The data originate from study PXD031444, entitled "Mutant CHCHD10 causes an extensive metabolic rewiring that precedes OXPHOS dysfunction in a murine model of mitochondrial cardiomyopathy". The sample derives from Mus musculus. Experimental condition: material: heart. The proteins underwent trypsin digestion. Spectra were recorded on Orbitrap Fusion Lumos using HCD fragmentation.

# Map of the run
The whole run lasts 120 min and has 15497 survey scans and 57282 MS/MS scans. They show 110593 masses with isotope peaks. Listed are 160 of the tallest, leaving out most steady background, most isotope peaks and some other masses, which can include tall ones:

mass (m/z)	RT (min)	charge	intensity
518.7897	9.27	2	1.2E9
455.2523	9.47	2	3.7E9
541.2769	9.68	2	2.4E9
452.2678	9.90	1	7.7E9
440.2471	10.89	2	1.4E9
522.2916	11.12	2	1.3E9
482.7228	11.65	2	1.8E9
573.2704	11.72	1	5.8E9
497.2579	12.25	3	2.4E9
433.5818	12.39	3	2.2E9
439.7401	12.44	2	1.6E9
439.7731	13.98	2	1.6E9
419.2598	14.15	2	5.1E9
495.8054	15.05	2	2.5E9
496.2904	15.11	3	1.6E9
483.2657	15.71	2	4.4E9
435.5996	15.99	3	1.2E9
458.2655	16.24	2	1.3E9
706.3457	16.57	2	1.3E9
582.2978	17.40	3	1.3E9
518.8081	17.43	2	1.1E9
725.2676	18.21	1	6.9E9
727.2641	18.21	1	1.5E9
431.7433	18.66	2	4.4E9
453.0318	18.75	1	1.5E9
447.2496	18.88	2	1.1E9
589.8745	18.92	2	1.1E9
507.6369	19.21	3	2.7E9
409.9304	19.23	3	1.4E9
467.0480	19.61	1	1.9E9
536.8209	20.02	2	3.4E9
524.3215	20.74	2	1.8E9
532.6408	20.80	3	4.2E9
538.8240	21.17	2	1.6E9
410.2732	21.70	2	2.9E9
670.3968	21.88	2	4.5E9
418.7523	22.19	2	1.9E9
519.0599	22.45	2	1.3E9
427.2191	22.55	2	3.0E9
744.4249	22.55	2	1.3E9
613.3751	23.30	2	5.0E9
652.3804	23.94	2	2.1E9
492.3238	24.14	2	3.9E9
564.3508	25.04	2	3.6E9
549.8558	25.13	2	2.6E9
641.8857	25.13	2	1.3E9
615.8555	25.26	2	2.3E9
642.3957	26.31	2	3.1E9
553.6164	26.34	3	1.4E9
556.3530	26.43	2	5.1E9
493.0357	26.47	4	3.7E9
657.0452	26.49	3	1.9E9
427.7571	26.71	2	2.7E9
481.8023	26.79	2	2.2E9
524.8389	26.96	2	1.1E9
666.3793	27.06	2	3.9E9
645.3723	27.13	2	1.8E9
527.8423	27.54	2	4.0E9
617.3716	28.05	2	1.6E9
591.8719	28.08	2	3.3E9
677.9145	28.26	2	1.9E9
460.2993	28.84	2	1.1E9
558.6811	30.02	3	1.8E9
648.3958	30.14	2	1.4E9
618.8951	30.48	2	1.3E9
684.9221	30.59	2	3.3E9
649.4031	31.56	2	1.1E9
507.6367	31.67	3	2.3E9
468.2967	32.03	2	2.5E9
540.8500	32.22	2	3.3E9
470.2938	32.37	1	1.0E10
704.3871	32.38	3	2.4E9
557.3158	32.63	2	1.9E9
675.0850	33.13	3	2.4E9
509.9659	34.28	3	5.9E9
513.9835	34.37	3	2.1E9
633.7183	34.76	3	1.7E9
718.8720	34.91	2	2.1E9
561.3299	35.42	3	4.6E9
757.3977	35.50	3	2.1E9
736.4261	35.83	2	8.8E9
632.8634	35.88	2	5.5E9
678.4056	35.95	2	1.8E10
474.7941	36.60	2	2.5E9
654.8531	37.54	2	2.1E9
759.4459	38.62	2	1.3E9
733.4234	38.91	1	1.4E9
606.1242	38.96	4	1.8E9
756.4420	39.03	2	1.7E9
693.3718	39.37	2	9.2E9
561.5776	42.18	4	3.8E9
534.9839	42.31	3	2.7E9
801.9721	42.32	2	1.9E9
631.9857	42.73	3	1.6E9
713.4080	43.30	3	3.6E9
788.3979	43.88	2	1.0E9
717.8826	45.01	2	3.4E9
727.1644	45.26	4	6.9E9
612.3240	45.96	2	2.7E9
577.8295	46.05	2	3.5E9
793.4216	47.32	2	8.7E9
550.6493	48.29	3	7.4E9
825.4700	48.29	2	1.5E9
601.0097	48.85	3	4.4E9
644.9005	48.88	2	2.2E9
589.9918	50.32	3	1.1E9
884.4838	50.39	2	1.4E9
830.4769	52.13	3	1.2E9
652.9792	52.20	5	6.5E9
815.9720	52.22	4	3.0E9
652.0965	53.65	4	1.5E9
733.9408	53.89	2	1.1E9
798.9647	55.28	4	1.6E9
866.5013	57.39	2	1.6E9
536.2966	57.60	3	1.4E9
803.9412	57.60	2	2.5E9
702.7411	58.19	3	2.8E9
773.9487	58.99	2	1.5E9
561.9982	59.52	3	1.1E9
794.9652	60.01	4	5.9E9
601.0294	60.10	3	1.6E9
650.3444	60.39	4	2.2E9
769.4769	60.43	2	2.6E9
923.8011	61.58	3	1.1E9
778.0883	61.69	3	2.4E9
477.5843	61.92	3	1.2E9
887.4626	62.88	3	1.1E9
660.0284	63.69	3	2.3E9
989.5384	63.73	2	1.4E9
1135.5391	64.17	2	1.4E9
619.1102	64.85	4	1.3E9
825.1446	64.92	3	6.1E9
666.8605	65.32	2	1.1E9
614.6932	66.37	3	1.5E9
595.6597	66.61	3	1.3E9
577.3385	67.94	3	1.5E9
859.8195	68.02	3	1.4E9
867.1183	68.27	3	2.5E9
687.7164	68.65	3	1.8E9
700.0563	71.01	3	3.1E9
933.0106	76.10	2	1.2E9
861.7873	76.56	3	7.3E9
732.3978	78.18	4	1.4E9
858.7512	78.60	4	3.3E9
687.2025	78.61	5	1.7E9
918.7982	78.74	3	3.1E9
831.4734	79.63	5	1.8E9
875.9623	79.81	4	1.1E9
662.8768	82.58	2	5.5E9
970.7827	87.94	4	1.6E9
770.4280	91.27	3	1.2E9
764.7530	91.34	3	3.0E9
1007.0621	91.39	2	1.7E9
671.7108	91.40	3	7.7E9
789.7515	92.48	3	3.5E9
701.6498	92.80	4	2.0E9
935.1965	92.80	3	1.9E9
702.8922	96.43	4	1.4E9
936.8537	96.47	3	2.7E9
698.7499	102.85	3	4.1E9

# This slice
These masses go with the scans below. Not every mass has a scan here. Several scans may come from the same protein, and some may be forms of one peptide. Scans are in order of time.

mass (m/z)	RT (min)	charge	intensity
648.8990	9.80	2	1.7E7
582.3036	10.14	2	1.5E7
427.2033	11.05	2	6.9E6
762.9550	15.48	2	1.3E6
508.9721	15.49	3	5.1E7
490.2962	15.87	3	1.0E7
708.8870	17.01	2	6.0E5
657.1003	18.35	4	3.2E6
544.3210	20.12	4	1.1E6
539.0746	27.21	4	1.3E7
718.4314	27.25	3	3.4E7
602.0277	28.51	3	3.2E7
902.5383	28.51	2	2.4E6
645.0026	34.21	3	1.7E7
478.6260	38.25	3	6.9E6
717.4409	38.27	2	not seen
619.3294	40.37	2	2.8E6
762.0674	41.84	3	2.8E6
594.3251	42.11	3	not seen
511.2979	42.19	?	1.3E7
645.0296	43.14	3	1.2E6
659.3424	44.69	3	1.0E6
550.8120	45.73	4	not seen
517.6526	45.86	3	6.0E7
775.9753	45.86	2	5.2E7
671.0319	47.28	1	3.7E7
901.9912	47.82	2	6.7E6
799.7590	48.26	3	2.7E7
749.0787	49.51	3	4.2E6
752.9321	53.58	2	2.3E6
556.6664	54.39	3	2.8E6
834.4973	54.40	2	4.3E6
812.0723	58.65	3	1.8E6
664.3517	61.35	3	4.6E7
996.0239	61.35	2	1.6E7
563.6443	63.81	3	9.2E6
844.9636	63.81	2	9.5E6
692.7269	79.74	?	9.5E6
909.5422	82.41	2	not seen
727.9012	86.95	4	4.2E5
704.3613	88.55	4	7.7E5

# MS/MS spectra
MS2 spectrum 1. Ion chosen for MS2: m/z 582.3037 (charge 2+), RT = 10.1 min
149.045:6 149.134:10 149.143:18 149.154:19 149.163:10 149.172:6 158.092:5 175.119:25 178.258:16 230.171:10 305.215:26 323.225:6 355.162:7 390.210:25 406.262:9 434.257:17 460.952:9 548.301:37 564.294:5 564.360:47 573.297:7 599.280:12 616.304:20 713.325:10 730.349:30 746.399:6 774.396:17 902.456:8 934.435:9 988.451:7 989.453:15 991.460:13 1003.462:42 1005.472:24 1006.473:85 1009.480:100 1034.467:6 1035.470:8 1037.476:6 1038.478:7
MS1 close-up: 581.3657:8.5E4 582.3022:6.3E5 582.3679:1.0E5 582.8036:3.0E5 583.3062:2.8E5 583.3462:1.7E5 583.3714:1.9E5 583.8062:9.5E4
Possible peptides:
1. (tmtpro)-ENPEQSR - secure
From: Antithrombin-III (Serpinc1, P32261)
What each peak is:
  158.092 y1-NH3
  175.119 y1
  305.215 cleaved tag
  355.162 internal-PEQ
  390.210 y3
  406.262 a1
  434.257 b1
  548.301 b2
  573.297 p-H2O++
  599.280 y5-NH3
  616.304 y5
  713.325 y6-NH3
  730.349 y6
  746.399 a4
  774.396 b4
  902.456 b5

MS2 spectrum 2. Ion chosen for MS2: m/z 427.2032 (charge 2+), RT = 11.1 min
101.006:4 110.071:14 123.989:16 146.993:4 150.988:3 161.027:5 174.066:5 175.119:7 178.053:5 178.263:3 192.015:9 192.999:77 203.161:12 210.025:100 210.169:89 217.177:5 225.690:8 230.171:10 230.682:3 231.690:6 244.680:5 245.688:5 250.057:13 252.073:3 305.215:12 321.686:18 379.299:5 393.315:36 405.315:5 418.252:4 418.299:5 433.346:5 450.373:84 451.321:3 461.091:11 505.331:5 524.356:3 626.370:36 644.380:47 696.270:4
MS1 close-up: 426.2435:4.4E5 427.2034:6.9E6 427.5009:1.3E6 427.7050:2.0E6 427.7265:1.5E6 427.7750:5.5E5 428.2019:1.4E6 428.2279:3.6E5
Possible peptides: no peptide assigned

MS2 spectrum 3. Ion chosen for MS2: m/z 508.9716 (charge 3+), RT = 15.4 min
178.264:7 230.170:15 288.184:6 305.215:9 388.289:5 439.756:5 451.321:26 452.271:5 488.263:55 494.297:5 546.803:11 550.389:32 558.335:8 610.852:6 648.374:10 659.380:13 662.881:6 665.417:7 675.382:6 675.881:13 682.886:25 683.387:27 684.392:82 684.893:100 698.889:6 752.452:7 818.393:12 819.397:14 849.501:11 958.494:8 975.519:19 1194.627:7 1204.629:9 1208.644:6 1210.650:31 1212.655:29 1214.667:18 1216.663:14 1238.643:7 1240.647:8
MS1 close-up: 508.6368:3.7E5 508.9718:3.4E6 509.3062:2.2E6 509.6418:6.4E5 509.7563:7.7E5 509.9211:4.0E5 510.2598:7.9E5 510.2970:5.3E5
Possible peptides:
1. (tmtpro)-NRTPSDVK(tmtpro) - secure
From: Acidic leucine-rich nuclear phosphoprotein 32 family member A (Anp32a, O35381) (or a close relative)
What each peak is:
  288.184 b2++
  305.215 cleaved tag
  451.321 y1
  488.263 b6++
  550.389 y2
  558.335 b2-NH3
  659.380 b3-NH3
  665.417 y3
  752.452 y4
  849.501 y5
  958.494 b6-NH3
  975.519 b6

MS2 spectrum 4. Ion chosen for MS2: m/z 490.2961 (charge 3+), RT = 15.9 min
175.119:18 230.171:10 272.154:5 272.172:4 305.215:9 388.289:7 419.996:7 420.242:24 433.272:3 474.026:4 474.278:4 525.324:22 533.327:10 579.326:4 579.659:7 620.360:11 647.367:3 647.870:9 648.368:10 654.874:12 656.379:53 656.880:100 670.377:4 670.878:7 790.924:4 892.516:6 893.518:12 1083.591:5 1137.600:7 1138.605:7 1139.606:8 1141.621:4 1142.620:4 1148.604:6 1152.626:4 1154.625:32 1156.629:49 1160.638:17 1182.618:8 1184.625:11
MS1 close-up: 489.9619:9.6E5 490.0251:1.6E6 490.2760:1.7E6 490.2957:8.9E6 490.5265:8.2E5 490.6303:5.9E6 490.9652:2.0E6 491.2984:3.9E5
Possible peptides:
1. (tmtpro)-DISQNK(tmtpro)R - probable
From: Heat shock 70 kDa protein 1A (Hspa1a, Q61696) (or a close relative)
What each peak is:
  175.119 y1
  305.215 cleaved tag
  420.242 b1
  525.324 y6++
  533.327 b2
  620.360 b3

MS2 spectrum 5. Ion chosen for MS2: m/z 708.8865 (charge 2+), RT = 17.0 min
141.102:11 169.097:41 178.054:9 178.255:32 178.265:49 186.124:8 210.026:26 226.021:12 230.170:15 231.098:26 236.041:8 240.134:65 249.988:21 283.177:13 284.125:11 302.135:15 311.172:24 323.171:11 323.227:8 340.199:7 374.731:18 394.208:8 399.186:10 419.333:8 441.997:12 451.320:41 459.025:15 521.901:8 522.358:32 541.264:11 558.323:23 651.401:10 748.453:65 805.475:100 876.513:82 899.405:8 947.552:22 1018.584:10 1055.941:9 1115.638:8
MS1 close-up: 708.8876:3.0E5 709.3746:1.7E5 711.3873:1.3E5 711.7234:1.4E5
Possible peptides:
1. TEAPAAAGPEAK(tmtpro) - secure
From: Brain acid soluble protein 1 (Basp1, Q91XV3)
What each peak is:
  141.102 internal-AP-CO
  169.097 internal-AP
  231.098 b2
  240.134 internal-APA
  284.125 b3-H2O
  302.135 b3
  311.172 internal-APAA
  399.186 b4
  451.320 y1
  522.358 y2
  541.264 b6
  558.323 y9++
  651.401 y3
  748.453 y4
  805.475 y5
  876.513 y6
  947.552 y7
  1018.584 y8
  1115.638 y9

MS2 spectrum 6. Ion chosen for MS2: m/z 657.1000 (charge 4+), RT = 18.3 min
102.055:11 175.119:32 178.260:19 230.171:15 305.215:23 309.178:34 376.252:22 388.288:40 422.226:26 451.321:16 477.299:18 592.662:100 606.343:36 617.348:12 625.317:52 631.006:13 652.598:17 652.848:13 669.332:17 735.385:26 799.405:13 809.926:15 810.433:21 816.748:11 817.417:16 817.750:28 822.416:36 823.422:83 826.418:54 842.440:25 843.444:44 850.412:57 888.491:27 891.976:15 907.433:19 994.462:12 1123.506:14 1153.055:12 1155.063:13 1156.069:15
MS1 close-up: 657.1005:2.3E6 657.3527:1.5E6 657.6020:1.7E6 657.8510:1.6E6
Possible peptides:
1. (tmtpro)-ATEEDGSEQK(tmtpro)VPEATNRR - secure
From: Antithrombin-III (Serpinc1, P32261)
What each peak is:
  102.055 Imm-E
  175.119 y1
  305.215 cleaved tag
  309.178 y5++
  376.252 b1
  422.226 y7++
  477.299 b2
  592.662 y13+++
  606.343 b3
  617.348 y5
  631.006 y14+++
  652.598 p-H2O++++
  652.848 p-NH3++++
  669.332 internal-PEATNR
  735.385 b4
  822.416 a5
  826.418 y7-NH3
  842.440 b10++
  843.444 y7
  850.412 b5
  888.491 y13++
  891.976 b11++
  907.433 b6
  994.462 b7
  1123.506 b8

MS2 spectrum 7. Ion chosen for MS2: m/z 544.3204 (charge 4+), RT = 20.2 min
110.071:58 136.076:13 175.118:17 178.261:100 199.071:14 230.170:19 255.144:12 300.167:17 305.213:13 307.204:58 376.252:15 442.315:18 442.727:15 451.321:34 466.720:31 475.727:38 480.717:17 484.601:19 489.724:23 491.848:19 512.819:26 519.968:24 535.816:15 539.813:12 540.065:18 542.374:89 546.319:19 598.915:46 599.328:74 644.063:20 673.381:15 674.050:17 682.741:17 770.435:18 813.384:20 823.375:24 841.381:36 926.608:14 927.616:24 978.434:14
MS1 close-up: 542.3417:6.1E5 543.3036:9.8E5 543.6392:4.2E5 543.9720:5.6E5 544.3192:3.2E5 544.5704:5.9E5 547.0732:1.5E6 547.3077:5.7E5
Possible peptides:
1. EDSQRPGAHLTVK(tmtpro)K(tmtpro) - secure
From: Heterogeneous nuclear ribonucleoprotein A1 (Hnrnpa1, P49312)
What each peak is:
  110.071 Imm-H
  305.213 cleaved tag
  442.315 y2++
  451.321 y1
  480.717 b9-H2O++
  489.724 b9++
  491.848 y3++
  539.813 p-H2O++++
  540.065 p-NH3++++
  542.374 y4++
  598.915 y5++
  644.063 y12+++
  813.384 a8
  823.375 b8-H2O
  841.381 b8
  978.434 b9

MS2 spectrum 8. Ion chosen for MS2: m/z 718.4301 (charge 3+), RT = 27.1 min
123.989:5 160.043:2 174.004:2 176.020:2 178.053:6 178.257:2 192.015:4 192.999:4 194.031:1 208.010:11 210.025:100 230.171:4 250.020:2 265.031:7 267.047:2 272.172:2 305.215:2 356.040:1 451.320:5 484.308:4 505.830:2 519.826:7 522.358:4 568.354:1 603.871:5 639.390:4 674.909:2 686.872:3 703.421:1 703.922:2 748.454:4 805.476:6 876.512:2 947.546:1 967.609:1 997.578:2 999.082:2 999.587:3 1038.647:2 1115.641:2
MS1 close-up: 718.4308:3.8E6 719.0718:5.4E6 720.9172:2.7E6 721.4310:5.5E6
Compared with scan 5, the neutral mass is about 736.51 Da heavier. Recurring here: that scan's y1, y2, y4, y5, y6, y7 and y9. Moved by the same mass: scan 5's b2 to 967.609 (b3 here), b3 to 1038.647 (b4 here).
Possible peptides:
1. (tmtpro)-K(tmtpro)TEAPAAAGPEAK(tmtpro) - secure
From: Brain acid soluble protein 1 (Basp1, Q91XV3)
What each peak is:
  305.215 cleaved tag
  451.320 y1
  484.308 b3++
  519.826 b4++
  522.358 y2
  568.354 b5++
  603.871 b6++
  639.390 b7++
  674.909 b8++
  703.421 b9++
  703.922 b9++ isotope
  748.454 y4
  805.476 y5
  876.512 y6
  947.546 y7
  967.609 b3
  1038.647 b4
  1115.641 y9

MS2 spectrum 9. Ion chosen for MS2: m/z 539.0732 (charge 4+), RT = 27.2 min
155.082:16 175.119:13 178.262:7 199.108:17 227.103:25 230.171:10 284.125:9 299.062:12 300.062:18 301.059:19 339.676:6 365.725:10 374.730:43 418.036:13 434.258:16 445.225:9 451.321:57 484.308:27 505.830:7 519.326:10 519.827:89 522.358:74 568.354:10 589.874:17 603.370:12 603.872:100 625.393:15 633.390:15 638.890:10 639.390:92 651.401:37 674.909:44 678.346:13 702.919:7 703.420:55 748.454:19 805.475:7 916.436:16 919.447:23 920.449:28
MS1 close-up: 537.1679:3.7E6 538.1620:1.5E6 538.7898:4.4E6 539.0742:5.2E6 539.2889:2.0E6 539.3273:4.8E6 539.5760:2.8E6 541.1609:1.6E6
The same neutral mass as scan 8, in a different charge state and at about the same time. Shared peaks include that scan's b6++, b7++, b8++, b9++, y1, y2, y4 and y5.
Possible peptides:
1. (tmtpro)-K(tmtpro)TEAPAAAGPEAK(tmtpro) - secure
From: Brain acid soluble protein 1 (Basp1, Q91XV3)
What each peak is:
  155.082 internal-GP
  199.108 internal-PE-CO
  227.103 internal-PE
  284.125 internal-GPE
  365.725 y4-H2O++
  374.730 y4++
  451.321 y1
  484.308 b3++
  519.827 b4++
  522.358 y2
  568.354 b5++
  603.872 b6++
  633.390 y3-H2O
  639.390 b7++
  651.401 y3
  674.909 b8++
  703.420 b9++
  748.454 y4
  805.475 y5

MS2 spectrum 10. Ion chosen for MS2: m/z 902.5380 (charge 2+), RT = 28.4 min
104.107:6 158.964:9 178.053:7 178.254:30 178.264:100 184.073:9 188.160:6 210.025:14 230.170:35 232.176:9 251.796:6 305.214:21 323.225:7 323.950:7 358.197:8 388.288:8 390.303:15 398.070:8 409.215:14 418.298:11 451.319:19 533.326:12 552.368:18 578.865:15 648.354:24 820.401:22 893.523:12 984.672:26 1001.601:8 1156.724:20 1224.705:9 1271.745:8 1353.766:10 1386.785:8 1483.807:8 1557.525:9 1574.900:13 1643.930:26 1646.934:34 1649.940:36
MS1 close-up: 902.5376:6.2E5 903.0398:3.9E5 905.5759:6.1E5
Possible peptides:
1. (tmtpro)-IDDGDK(tmtpro)TK(tmtpro) - secure
From: eIF5-mimic protein 1 (Bzw2, Q91VK1)
What each peak is:
  305.214 cleaved tag
  390.303 a1
  418.298 b1
  451.319 y1
  533.326 b2
  552.368 y2
  578.865 y5++
  648.354 b3
  820.401 b5
  893.523 p-H2O++
  984.672 y3
  1156.724 y5
  1271.745 y6
  1353.766 b7
  1386.785 y7

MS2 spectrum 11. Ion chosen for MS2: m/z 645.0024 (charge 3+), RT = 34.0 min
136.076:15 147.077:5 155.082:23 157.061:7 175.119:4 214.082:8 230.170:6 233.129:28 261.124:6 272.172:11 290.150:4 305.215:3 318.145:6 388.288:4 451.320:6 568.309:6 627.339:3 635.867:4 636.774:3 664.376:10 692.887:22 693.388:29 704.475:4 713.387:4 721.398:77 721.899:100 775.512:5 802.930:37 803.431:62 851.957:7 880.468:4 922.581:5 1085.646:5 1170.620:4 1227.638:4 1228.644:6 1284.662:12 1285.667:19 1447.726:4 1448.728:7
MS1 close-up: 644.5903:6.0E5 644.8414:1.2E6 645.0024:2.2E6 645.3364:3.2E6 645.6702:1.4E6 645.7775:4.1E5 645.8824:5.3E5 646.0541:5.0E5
Possible peptides:
1. SSGPYGGGGQYFAK(tmtpro)PR - secure
From: Heterogeneous nuclear ribonucleoprotein A1 (Hnrnpa1, P49312)
What each peak is:
  136.076 Imm-Y
  147.077 a2
  157.061 b2-H2O
  175.119 y1
  214.082 b3-H2O
  272.172 y2
  305.215 cleaved tag
  318.145 internal-GPY
  635.867 y8++
  664.376 y9++
  692.887 y10++
  693.388 y10++ isotope
  704.475 y3
  721.398 y11++
  721.899 y11++ isotope
  775.512 y4
  802.930 y12++
  803.431 y12++ isotope
  922.581 y5
  1085.646 y6

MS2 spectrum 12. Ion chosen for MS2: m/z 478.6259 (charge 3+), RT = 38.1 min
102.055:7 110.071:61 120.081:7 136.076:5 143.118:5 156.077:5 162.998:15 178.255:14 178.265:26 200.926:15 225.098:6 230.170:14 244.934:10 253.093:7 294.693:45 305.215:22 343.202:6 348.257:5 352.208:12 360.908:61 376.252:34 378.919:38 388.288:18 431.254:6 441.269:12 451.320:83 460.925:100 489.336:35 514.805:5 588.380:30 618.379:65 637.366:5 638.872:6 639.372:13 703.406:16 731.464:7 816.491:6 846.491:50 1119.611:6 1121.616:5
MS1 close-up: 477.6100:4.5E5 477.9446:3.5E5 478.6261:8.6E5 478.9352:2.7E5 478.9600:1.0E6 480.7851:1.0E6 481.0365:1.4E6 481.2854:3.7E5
Possible peptides:
1. (tmtpro)-ALELDHK(tmtpro) - secure
From: DnaJ homolog subfamily C member 7 (Dnajc7, Q9QYI3)
What each peak is:
  102.055 Imm-E
  110.071 Imm-H
  225.098 internal-DH-CO
  253.093 internal-DH
  294.693 y2++
  305.215 cleaved tag
  343.202 y3-H2O++
  348.257 a1
  352.208 y3++
  376.252 b1
  451.320 y1
  489.336 b2
  588.380 y2
  618.379 b3
  703.406 y3
  731.464 b4
  816.491 y4
  846.491 b5

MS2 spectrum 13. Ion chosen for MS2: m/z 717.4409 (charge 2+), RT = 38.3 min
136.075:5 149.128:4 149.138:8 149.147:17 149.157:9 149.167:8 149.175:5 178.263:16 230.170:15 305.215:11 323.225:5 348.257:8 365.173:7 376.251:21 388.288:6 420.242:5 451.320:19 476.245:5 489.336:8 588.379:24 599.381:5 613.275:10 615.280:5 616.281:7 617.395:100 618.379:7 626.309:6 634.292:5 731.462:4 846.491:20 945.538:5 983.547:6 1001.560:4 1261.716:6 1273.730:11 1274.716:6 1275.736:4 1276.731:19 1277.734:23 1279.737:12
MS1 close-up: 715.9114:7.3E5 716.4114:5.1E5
The same neutral mass as scan 12, at another charge and at about the same time. The peaks in common include that scan's b1, b2, b3, b4, b5, y1 and y2.
Possible peptides:
1. (tmtpro)-ALELDHK(tmtpro) - probable
From: DnaJ homolog subfamily C member 7 (Dnajc7, Q9QYI3)
What each peak is:
  305.215 cleaved tag
  348.257 a1
  376.251 b1
  451.320 y1
  489.336 b2
  588.379 y2
  618.379 b3
  731.462 b4
  846.491 b5
  945.538 y5
  983.547 b6

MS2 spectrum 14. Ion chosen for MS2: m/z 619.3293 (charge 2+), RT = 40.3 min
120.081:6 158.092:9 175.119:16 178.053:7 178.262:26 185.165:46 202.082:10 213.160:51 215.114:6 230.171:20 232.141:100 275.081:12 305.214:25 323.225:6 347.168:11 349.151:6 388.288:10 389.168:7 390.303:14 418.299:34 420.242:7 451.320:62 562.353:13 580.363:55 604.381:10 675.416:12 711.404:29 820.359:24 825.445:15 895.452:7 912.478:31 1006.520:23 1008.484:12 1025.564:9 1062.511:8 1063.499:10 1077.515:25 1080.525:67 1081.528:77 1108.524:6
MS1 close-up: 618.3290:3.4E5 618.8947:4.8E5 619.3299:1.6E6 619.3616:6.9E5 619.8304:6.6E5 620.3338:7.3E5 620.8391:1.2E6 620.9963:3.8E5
Possible peptides:
1. (tmtpro)-IWASEDGR - probable
2. (tmtpro)-IWATDDGR - outside chance
More than one sequence is compatible with the scan.
From: WD repeat-containing protein 13 (Wdr13, Q91V09)
What each peak is, assuming the first:
  158.092 y1-NH3
  175.119 y1
  215.114 y2-NH3
  232.141 y2
  305.214 cleaved tag
  347.168 y3
  390.303 a1
  418.299 b1
  604.381 b2
  675.416 b3
  820.359 y7
  1006.520 b6

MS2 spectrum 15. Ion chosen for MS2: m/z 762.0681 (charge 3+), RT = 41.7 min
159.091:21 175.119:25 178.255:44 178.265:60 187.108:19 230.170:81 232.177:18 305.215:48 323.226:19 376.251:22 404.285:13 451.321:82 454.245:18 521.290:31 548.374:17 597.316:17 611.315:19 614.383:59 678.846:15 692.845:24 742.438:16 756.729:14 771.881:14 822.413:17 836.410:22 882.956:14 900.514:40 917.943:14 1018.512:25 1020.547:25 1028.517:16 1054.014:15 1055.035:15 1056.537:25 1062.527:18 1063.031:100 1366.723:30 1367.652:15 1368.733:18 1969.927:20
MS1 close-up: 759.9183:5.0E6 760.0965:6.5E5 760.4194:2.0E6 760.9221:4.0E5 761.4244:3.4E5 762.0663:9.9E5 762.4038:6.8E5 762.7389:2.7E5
Possible peptides:
1. (tmtpro)-TDRTEQWYGTQYK(tmtpro) - secure
From: Insulin-degrading enzyme (Ide, Q9JHR7)
What each peak is:
  159.091 Imm-W
  305.215 cleaved tag
  451.321 y1
  454.245 b5++
  521.290 b2
  611.315 b7++
  614.383 y2
  692.845 b8++
  742.438 y3
  771.881 b10++
  900.514 y5
  1018.512 b6-NH3
  1367.652 b8-NH3

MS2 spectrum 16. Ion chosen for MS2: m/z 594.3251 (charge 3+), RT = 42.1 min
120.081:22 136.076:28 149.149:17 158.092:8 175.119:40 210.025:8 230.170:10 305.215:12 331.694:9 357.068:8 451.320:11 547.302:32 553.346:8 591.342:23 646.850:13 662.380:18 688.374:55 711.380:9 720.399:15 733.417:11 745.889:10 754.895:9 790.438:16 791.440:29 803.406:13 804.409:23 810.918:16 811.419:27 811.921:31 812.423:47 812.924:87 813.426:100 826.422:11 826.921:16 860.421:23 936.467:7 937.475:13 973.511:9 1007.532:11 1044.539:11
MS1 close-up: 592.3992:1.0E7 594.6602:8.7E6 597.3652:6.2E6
Possible peptides:
1. (tmtpro)-FREALGDAQQSVR - secure
From: DnaJ homolog subfamily C member 7 (Dnajc7, Q9QYI3)
What each peak is:
  120.081 Imm-F
  158.092 y1-NH3
  175.119 y1
  305.215 cleaved tag
  547.302 b7++
  646.850 b9++
  688.374 y6
  720.399 b3-NH3
  745.889 b11-NH3++
  791.440 b4-NH3
  803.406 y7
  860.421 y8
  973.511 y9
  1044.539 y10

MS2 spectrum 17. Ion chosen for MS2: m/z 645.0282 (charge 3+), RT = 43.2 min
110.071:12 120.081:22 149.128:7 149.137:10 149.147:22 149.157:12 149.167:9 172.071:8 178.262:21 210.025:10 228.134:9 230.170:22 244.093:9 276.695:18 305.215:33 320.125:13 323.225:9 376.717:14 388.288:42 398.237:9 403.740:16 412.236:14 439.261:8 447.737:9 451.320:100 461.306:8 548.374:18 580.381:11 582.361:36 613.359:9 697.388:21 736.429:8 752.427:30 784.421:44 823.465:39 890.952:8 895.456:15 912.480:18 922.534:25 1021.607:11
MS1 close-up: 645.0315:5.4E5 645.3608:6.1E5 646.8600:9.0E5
Possible peptides:
1. K(tmtpro)FGDAVVQSDMK(tmtpro) - favoured
2. (tmtpro)-KFGDAVVQSDMK(tmtpro) - outside chance
These differ only in where the modification sits.
From: Heat shock 70 kDa protein 1A (Hspa1a, Q61696) (or a close relative)
What each peak is, assuming the first:
  120.081 Imm-F
  228.134 internal-VQ
  244.093 internal-GDA
  305.215 cleaved tag
  320.125 internal-FGD
  376.717 b4++
  398.237 internal-AVVQ
  412.236 b5++
  447.737 y5-H2O++
  451.320 y1
  580.381 b2
  582.361 y2
  697.388 y3
  752.427 b4
  784.421 y4
  823.465 b5
  895.456 y5-NH3
  912.480 y5
  922.534 b6
  1021.607 b7

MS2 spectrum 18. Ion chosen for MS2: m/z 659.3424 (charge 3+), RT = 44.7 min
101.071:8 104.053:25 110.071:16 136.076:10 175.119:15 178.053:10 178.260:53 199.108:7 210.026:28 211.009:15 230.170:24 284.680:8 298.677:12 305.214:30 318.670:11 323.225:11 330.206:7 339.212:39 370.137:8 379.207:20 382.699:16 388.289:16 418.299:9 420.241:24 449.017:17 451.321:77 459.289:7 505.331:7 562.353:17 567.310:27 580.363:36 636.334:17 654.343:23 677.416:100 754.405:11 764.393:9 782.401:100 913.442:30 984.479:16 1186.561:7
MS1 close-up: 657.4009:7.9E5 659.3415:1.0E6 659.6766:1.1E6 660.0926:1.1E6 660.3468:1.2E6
Possible peptides:
1. (tmtpro)-DFSQMASNNPEK(tmtpro) - secure
From: Arf-GAP with coiled-coil, ANK repeat and PH domain-containing protein 2 (Acap2, Q6ZQK5)
What each peak is:
  101.071 Imm-Q
  104.053 Imm-M
  305.214 cleaved tag
  330.206 y3-H2O++
  339.212 y3++
  420.241 b1
  451.321 y1
  562.353 y2-H2O
  567.310 b2
  580.363 y2
  636.334 b3-H2O
  654.343 b3
  677.416 y3
  754.405 a4
  764.393 b4-H2O
  782.401 b4
  913.442 b5
  984.479 b6

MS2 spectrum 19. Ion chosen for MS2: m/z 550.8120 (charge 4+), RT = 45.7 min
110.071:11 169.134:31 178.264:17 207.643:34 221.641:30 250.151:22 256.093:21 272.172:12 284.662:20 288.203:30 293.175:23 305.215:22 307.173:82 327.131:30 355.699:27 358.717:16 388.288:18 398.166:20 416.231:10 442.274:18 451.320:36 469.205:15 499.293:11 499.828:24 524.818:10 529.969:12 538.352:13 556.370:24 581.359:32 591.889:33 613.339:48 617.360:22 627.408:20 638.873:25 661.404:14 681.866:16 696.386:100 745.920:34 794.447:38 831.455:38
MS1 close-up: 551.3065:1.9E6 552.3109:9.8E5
Possible peptides:
1. (tmtpro)-HGNPVDDIC(cam)IAK(tmtpro)PR - secure
From: Antithrombin-III (Serpinc1, P32261)
What each peak is:
  110.071 Imm-H
  221.641 b1++
  250.151 b2++
  272.172 y2
  305.215 cleaved tag
  307.173 b3++
  355.699 b4++
  442.274 b1
  499.293 b2
  524.818 y6++
  529.969 y11+++
  581.359 y7++
  613.339 b3
  638.873 y8++
  696.386 y9++
  745.920 y10++
  794.447 y11++

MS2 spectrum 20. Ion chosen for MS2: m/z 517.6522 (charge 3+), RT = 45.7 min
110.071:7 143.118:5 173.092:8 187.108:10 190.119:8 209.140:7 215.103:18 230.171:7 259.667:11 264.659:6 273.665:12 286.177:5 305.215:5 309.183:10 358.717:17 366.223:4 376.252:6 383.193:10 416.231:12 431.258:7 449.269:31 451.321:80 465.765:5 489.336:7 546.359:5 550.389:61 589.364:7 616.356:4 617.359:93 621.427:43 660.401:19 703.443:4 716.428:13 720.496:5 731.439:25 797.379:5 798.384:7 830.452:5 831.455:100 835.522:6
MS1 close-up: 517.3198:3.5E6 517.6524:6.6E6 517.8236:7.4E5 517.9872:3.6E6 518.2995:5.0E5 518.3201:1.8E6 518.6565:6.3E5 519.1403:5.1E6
Possible peptides:
1. (tmtpro)-GSPAVDVAVK(tmtpro) - secure
From: Transthyretin (Ttr, P07309)
What each peak is:
  187.108 internal-VD-CO
  215.103 internal-VD
  305.215 cleaved tag
  383.193 internal-PAVD
  431.258 b2-H2O
  449.269 b2
  451.321 y1
  550.389 y2
  589.364 a4
  617.359 b4
  621.427 y3
  716.428 b5
  720.496 y4
  831.455 b6
  835.522 y5

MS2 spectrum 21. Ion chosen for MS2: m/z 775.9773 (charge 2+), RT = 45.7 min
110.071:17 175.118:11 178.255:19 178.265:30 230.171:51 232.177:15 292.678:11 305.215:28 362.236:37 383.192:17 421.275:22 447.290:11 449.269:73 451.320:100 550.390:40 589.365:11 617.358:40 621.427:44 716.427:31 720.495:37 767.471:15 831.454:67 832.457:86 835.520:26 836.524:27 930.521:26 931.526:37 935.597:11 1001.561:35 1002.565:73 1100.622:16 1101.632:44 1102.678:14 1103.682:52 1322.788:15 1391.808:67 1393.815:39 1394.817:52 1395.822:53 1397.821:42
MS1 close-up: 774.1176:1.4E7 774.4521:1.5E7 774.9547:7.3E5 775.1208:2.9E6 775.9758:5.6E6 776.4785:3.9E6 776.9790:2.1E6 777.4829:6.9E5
Same neutral mass as scan 20, at another charge and at about the same time. The peaks in common include that scan's b4, b5, b6, y1, y2, y3, y4 and y5.
Possible peptides:
1. (tmtpro)-GSPAVDVAVK(tmtpro) - secure
From: Transthyretin (Ttr, P07309)
What each peak is:
  305.215 cleaved tag
  362.236 b1
  383.192 internal-PAVD
  421.275 a2
  449.269 b2
  451.320 y1
  550.390 y2
  589.365 a4
  617.358 b4
  621.427 y3
  716.427 b5
  720.495 y4
  831.454 b6
  835.520 y5
  836.524 y5 isotope
  930.521 b7
  1001.561 b8
  1100.622 b9
  1102.678 y8

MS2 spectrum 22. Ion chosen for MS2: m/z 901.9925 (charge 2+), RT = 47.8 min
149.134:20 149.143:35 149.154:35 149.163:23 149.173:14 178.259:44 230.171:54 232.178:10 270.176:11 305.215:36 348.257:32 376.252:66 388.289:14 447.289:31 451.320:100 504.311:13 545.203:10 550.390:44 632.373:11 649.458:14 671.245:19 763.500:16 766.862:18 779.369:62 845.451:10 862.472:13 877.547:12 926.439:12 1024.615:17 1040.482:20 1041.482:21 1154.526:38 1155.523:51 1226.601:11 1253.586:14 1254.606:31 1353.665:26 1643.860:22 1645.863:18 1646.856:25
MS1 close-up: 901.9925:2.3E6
Possible peptides:
1. (tmtpro)-AAGC(cam)DFNNVVK(tmtpro) - secure
From: 2-iminobutanoate/2-iminopropanoate deaminase (Rida, P52760)
What each peak is:
  305.215 cleaved tag
  348.257 a1
  376.252 b1
  447.289 b2
  451.320 y1
  504.311 b3
  550.390 y2
  649.458 y3
  763.500 y4
  779.369 b5
  877.547 y5
  926.439 b6
  1024.615 y6
  1040.482 b7
  1041.482 b7 isotope
  1154.526 b8
  1155.523 b8 isotope
  1253.586 b9

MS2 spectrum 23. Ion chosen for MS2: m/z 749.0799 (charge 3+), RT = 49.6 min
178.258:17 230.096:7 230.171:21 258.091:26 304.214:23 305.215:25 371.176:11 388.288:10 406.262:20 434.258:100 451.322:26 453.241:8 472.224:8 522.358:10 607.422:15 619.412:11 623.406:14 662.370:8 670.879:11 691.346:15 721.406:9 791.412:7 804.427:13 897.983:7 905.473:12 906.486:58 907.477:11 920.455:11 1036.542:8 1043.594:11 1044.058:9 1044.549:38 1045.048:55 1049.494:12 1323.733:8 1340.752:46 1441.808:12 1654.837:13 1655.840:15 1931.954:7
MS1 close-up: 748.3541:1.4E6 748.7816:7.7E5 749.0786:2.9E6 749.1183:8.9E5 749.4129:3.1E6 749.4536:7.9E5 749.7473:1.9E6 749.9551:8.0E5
Possible peptides:
1. (tmtpro)-EPC(cam)ITPSGITYDRK(tmtpro) - probable
From: E3 ubiquitin-protein ligase CHIP (Stub1, Q9WUD1)
What each peak is:
  230.096 internal-PC(cam)-CO
  258.091 internal-PC(cam)
  304.214 y2++
  305.215 cleaved tag
  371.176 internal-PC(cam)I
  406.262 a1
  434.258 b1
  451.322 y1
  472.224 internal-PC(cam)IT
  607.422 y2
  662.370 y9-NH3++
  670.879 y9++
  691.346 b3
  721.406 y10++
  804.427 b4
  905.473 b5
  906.486 y13++
  1323.733 y9-NH3
  1340.752 y9
  1441.808 y10

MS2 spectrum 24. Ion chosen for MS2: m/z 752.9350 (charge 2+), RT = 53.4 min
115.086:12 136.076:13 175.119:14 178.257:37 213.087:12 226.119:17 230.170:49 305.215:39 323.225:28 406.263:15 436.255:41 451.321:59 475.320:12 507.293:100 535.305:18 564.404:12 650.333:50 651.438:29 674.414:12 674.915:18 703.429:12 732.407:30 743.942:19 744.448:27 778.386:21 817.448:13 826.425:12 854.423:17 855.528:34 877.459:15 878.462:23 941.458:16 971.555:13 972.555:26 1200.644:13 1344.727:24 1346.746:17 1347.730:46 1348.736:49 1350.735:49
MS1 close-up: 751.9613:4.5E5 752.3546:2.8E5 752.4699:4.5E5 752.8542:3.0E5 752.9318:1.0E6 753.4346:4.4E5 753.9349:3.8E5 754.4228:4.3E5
Possible peptides:
1. (tmtpro)-TEDGFSLK(tmtpro) - probable
From: Antithrombin-III (Serpinc1, P32261)
What each peak is:
  305.215 cleaved tag
  406.263 b1
  451.321 y1
  535.305 b2
  564.404 y2
  650.333 b3
  651.438 y3
  826.425 a5
  854.423 b5
  855.528 y5
  941.458 b6

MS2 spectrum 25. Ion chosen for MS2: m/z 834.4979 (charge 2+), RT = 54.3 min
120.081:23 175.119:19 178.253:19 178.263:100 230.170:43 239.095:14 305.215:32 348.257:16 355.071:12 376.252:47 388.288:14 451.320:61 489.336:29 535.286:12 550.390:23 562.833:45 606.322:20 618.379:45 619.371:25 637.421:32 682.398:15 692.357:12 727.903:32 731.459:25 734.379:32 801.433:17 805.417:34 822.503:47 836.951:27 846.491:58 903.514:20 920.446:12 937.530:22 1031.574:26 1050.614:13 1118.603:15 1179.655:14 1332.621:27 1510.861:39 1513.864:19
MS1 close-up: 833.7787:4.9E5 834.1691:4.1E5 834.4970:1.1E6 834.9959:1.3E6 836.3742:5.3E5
Possible peptides:
1. (tmtpro)-ALELDGQSVK(tmtpro) - secure
From: E3 ubiquitin-protein ligase CHIP (Stub1, Q9WUD1)
What each peak is:
  305.215 cleaved tag
  348.257 a1
  376.252 b1
  451.320 y1
  489.336 b2
  550.390 y2
  618.379 b3
  637.421 y3
  731.459 b4
  822.503 y5
  846.491 b5
  903.514 b6
  937.530 y6
  1031.574 b7
  1050.614 y7
  1118.603 b8
  1179.655 y8

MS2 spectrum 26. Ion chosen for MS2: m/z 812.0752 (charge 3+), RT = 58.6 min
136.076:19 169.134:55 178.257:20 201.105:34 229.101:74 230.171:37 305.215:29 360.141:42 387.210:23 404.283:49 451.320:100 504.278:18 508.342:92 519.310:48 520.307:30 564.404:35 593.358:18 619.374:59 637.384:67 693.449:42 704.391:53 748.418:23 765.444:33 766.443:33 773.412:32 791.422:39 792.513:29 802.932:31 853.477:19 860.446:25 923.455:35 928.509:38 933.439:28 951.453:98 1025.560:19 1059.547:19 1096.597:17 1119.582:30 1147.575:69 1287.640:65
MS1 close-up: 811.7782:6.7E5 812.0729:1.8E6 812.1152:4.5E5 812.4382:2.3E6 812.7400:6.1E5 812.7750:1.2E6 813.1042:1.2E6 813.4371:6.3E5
Possible peptides:
1. (tmtpro)-VDGQSC(cam)PVPMMYQEGK(tmtpro) - secure
From: Antithrombin-III (Serpinc1, P32261)
What each peak is:
  136.076 Imm-Y
  201.105 internal-PM-CO
  229.101 internal-PM
  305.215 cleaved tag
  360.141 internal-PMM
  404.283 b1
  451.320 y1
  508.342 y2
  519.310 b2
  619.374 y3-H2O
  637.384 y3
  704.391 b4
  748.418 y4-NH3
  765.444 y4
  773.412 b5-H2O
  791.422 b5
  923.455 a6
  928.509 y5
  933.439 b6-H2O
  951.453 b6
  1059.547 y6
  1119.582 a8
  1147.575 b8
  1287.640 y8

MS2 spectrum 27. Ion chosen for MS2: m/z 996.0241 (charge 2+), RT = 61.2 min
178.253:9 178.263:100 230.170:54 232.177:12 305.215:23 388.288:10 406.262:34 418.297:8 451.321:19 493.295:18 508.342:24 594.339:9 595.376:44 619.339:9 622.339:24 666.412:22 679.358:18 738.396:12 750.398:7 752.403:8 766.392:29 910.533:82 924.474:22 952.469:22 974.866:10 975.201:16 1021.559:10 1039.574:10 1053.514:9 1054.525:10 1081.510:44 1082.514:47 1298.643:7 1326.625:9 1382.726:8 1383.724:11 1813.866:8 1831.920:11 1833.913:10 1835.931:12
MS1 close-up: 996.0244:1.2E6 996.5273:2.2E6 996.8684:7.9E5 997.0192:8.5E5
Possible peptides:
1. (tmtpro)-TSEGSWEPFASGK(tmtpro) - secure
From: Transthyretin (Ttr, P07309)
What each peak is:
  305.215 cleaved tag
  406.262 b1
  451.321 y1
  493.295 b2
  508.342 y2
  594.339 a3
  595.376 y3
  622.339 b3
  666.412 y4
  679.358 b4
  738.396 a5
  766.392 b5
  910.533 y6
  924.474 a6
  952.469 b6
  1021.559 y7-H2O
  1039.574 y7
  1053.514 a7
  1054.525 a7 isotope
  1081.510 b7
  1082.514 b7 isotope

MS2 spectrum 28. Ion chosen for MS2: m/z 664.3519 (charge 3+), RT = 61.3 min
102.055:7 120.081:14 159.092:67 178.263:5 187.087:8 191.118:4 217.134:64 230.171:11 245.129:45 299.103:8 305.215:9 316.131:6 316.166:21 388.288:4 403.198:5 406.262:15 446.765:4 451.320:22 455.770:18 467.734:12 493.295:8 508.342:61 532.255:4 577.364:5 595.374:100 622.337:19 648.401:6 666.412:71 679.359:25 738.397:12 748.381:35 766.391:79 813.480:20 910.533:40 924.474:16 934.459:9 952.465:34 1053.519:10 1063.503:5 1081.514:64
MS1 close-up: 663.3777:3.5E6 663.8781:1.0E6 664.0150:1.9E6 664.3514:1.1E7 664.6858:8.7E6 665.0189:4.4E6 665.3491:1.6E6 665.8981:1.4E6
The same neutral mass as scan 27, in a different charge state and at about the same time. Shared peaks include that scan's b5, b6, b7, y1, y2, y3, y4 and y6.
Possible peptides:
1. (tmtpro)-TSEGSWEPFASGK(tmtpro) - secure
From: Transthyretin (Ttr, P07309)
What each peak is:
  102.055 Imm-E
  120.081 Imm-F
  159.092 Imm-W
  217.134 internal-PF-CO
  245.129 internal-PF
  305.215 cleaved tag
  316.131 internal-WE
  316.166 internal-PFA
  403.198 internal-PFAS
  406.262 b1
  446.765 y6-H2O++
  451.320 y1
  455.770 y6++
  493.295 b2
  508.342 y2
  577.364 y3-H2O
  595.374 y3
  622.337 b3
  648.401 y4-H2O
  666.412 y4
  679.359 b4
  738.397 a5
  748.381 b5-H2O
  766.391 b5
  813.480 y5
  910.533 y6
  924.474 a6
  934.459 b6-H2O
  952.465 b6
  1053.519 a7
  1063.503 b7-H2O
  1081.514 b7

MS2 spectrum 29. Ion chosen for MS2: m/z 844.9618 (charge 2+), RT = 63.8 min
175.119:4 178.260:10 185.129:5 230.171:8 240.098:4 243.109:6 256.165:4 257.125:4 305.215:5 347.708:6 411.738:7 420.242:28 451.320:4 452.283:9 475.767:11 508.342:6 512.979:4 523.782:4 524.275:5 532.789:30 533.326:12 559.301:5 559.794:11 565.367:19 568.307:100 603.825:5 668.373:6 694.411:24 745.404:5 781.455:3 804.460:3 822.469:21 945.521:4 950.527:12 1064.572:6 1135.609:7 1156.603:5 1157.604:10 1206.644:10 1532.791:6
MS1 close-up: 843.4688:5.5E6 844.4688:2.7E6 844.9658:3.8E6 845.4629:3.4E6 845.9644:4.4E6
Possible peptides:
1. (tmtpro)-DIPDYLC(cam)GK(tmtpro) - secure
From: E3 ubiquitin-protein ligase CHIP (Stub1, Q9WUD1)
What each peak is:
  305.215 cleaved tag
  420.242 b1
  451.320 y1
  508.342 y2
  533.326 b2
  668.373 y3
  745.404 b4
  781.455 y4
  1156.603 y7

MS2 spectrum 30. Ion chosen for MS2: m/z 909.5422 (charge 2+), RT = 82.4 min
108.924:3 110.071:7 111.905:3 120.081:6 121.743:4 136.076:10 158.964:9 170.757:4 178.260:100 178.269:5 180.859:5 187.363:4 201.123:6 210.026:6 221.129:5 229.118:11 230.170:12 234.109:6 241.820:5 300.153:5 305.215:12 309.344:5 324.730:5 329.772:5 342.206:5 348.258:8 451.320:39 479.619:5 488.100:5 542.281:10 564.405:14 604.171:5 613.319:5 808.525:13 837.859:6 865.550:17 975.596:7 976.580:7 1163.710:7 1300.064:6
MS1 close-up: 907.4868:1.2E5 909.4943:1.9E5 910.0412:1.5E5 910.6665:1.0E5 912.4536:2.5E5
Possible peptides:
1. VEIEAIAVQGPFIK(tmtpro) - secure
From: 2-iminobutanoate/2-iminopropanoate deaminase (Rida, P52760)
What each peak is:
  120.081 Imm-F
  201.123 a2
  229.118 b2
  305.215 cleaved tag
  342.206 b3
  451.320 y1
  542.281 b5
  564.405 y2
  808.525 y4
  865.550 y5
  976.580 y6-NH3
  1163.710 y8

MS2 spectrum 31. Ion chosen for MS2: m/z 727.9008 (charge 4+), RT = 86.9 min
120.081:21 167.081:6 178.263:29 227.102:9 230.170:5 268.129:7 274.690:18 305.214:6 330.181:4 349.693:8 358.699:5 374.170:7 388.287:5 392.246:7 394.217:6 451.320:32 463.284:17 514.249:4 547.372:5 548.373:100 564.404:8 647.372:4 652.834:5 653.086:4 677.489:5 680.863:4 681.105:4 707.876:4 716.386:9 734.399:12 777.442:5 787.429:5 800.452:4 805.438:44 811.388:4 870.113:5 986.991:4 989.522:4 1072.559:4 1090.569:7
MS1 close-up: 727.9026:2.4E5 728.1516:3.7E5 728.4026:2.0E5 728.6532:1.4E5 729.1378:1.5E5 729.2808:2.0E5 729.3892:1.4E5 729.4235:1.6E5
Possible peptides:
1. (tmtpro)-SAPSSAPSTPLSTDAPEFLSIPK(tmtpro) - probable
From: Cytoplasmic phosphatidylinositol transfer protein 1 (Pitpnc1, Q8K4R4)
What each peak is:
  120.081 Imm-F
  227.102 internal-PE
  274.690 y2++
  305.214 cleaved tag
  374.170 internal-PEF
  392.246 b1
  451.320 y1
  463.284 b2
  514.249 internal-PLSTD
  548.373 y2
  647.372 b4
  716.386 b5-H2O
  734.399 b5
  777.442 a6
  787.429 b6-H2O
  805.438 b6
  989.522 b8
  1072.559 b9-H2O
  1090.569 b9

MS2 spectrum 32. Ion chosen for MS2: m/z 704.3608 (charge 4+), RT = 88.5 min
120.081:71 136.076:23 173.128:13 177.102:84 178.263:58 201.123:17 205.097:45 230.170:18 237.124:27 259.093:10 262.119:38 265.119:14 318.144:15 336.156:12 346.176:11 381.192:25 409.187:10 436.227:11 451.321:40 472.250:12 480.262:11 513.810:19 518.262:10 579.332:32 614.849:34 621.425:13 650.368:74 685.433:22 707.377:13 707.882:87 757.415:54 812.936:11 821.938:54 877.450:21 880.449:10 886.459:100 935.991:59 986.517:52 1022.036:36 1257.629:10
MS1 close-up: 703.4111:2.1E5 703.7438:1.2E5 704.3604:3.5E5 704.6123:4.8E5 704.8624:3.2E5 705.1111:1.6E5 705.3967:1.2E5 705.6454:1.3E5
Possible peptides:
1. GFGFVTYATVEEVDAAMNARPHK(tmtpro) - secure
From: Heterogeneous nuclear ribonucleoprotein A1 (Hnrnpa1, P49312)
What each peak is:
  120.081 Imm-F
  136.076 Imm-Y
  173.128 internal-VT-CO
  177.102 a2
  201.123 internal-VT
  205.097 b2
  237.124 internal-TY-CO
  259.093 internal-EE
  262.119 b3
  265.119 internal-TY
  318.144 internal-TYA-H2O
  336.156 internal-TYA
  381.192 a4
  409.187 b4
  451.321 y1
  513.810 y6++
  579.332 y7++
  614.849 y8++
  650.368 y9++
  685.433 y3
  707.882 y10++
  757.415 y11++
  812.936 y12-H2O++
  821.938 y12++
  877.450 y13-H2O++
  886.459 y13++
  935.991 y14++
  986.517 y15++
  1022.036 y16++

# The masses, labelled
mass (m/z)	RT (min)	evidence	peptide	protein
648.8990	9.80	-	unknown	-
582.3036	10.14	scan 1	(tmtpro)-ENPEQSR	Serpinc1
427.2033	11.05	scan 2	unknown	-
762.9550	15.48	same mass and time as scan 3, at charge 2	(tmtpro)-NRTPSDVK(tmtpro)	Anp32a (or a close relative)
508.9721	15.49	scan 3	(tmtpro)-NRTPSDVK(tmtpro)	Anp32a (or a close relative)
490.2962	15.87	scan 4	(tmtpro)-DISQNK(tmtpro)R	Hspa1a (or a close relative)
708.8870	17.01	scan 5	TEAPAAAGPEAK(tmtpro)	Basp1
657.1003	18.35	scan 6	(tmtpro)-ATEEDGSEQK(tmtpro)VPEATNRR	Serpinc1
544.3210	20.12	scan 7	EDSQRPGAHLTVK(tmtpro)K(tmtpro)	Hnrnpa1
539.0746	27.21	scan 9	(tmtpro)-K(tmtpro)TEAPAAAGPEAK(tmtpro)	Basp1
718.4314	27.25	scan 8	(tmtpro)-K(tmtpro)TEAPAAAGPEAK(tmtpro)	Basp1
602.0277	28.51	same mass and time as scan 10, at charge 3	(tmtpro)-IDDGDK(tmtpro)TK(tmtpro)	Bzw2
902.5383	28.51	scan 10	(tmtpro)-IDDGDK(tmtpro)TK(tmtpro)	Bzw2
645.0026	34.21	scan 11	SSGPYGGGGQYFAK(tmtpro)PR	Hnrnpa1
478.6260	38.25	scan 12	(tmtpro)-ALELDHK(tmtpro)	Dnajc7
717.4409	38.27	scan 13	(tmtpro)-ALELDHK(tmtpro)	Dnajc7
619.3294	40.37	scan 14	(tmtpro)-IWASEDGR	Wdr13
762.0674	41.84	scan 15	(tmtpro)-TDRTEQWYGTQYK(tmtpro)	Ide
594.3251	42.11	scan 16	(tmtpro)-FREALGDAQQSVR	Dnajc7
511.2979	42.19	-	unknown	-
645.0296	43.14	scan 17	K(tmtpro)FGDAVVQSDMK(tmtpro) (site uncertain)	Hspa1a (or a close relative)
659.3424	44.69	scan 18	(tmtpro)-DFSQMASNNPEK(tmtpro)	Acap2
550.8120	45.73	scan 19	(tmtpro)-HGNPVDDIC(cam)IAK(tmtpro)PR	Serpinc1
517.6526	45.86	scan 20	(tmtpro)-GSPAVDVAVK(tmtpro)	Ttr
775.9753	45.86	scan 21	(tmtpro)-GSPAVDVAVK(tmtpro)	Ttr
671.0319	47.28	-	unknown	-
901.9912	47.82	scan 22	(tmtpro)-AAGC(cam)DFNNVVK(tmtpro)	Rida
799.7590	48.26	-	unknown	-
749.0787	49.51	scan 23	(tmtpro)-EPC(cam)ITPSGITYDRK(tmtpro)	Stub1
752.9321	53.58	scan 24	(tmtpro)-TEDGFSLK(tmtpro)	Serpinc1
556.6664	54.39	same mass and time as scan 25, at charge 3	(tmtpro)-ALELDGQSVK(tmtpro)	Stub1
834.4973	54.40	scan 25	(tmtpro)-ALELDGQSVK(tmtpro)	Stub1
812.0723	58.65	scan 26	(tmtpro)-VDGQSC(cam)PVPMMYQEGK(tmtpro)	Serpinc1
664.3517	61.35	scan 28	(tmtpro)-TSEGSWEPFASGK(tmtpro)	Ttr
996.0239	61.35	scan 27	(tmtpro)-TSEGSWEPFASGK(tmtpro)	Ttr
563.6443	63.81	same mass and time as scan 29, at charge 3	(tmtpro)-DIPDYLC(cam)GK(tmtpro)	Stub1
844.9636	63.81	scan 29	(tmtpro)-DIPDYLC(cam)GK(tmtpro)	Stub1
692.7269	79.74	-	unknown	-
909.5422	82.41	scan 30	VEIEAIAVQGPFIK(tmtpro)	Rida
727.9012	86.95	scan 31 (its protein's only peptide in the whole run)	(tmtpro)-SAPSSAPSTPLSTDAPEFLSIPK(tmtpro)	Pitpnc1 (rests on one peptide)
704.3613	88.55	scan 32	GFGFVTYATVEEVDAAMNARPHK(tmtpro)	Hnrnpa1

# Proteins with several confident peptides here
- Scans 1, 6, 19, 24 and 26: 5 peptides of Antithrombin-III (Serpinc1, P32261). These scans cover residues 33-46, 63-80, 210-216, 275-290 and 358-365 of its 465 residues.
- Scans 4 and 17: 2 peptides of Heat shock 70 kDa protein 1A (Hspa1a, Q61696). These scans cover residues 77-88 and 252-258 of its 641 residues. Each could also come from a close relative.
- Scans 5, 8 and 9: 2 peptides of Brain acid soluble protein 1 (Basp1, Q91XV3). These scans cover residues 147-159 of its 226 residues.
- Scans 7, 11 and 32: 3 peptides of Heterogeneous nuclear ribonucleoprotein A1 (Hnrnpa1, P49312). These scans cover residues 56-78, 93-106 and 285-300 of its 320 residues.
- Scans 12, 13 and 16: 2 peptides of DnaJ homolog subfamily C member 7 (Dnajc7, Q9QYI3). These scans cover residues 78-90 and 122-128 of its 494 residues.
- Scans 20, 21, 27 and 28: 2 peptides of Transthyretin (Ttr, P07309). These scans cover residues 42-51 and 56-68 of its 147 residues.
- Scans 22 and 30: 2 peptides of 2-iminobutanoate/2-iminopropanoate deaminase (Rida, P52760). These scans cover residues 68-78 and 121-134 of its 135 residues.
- Scans 23, 25 and 29: 3 peptides of E3 ubiquitin-protein ligase CHIP (Stub1, Q9WUD1). These scans cover residues 87-96, 227-235 and 243-256 of its 304 residues.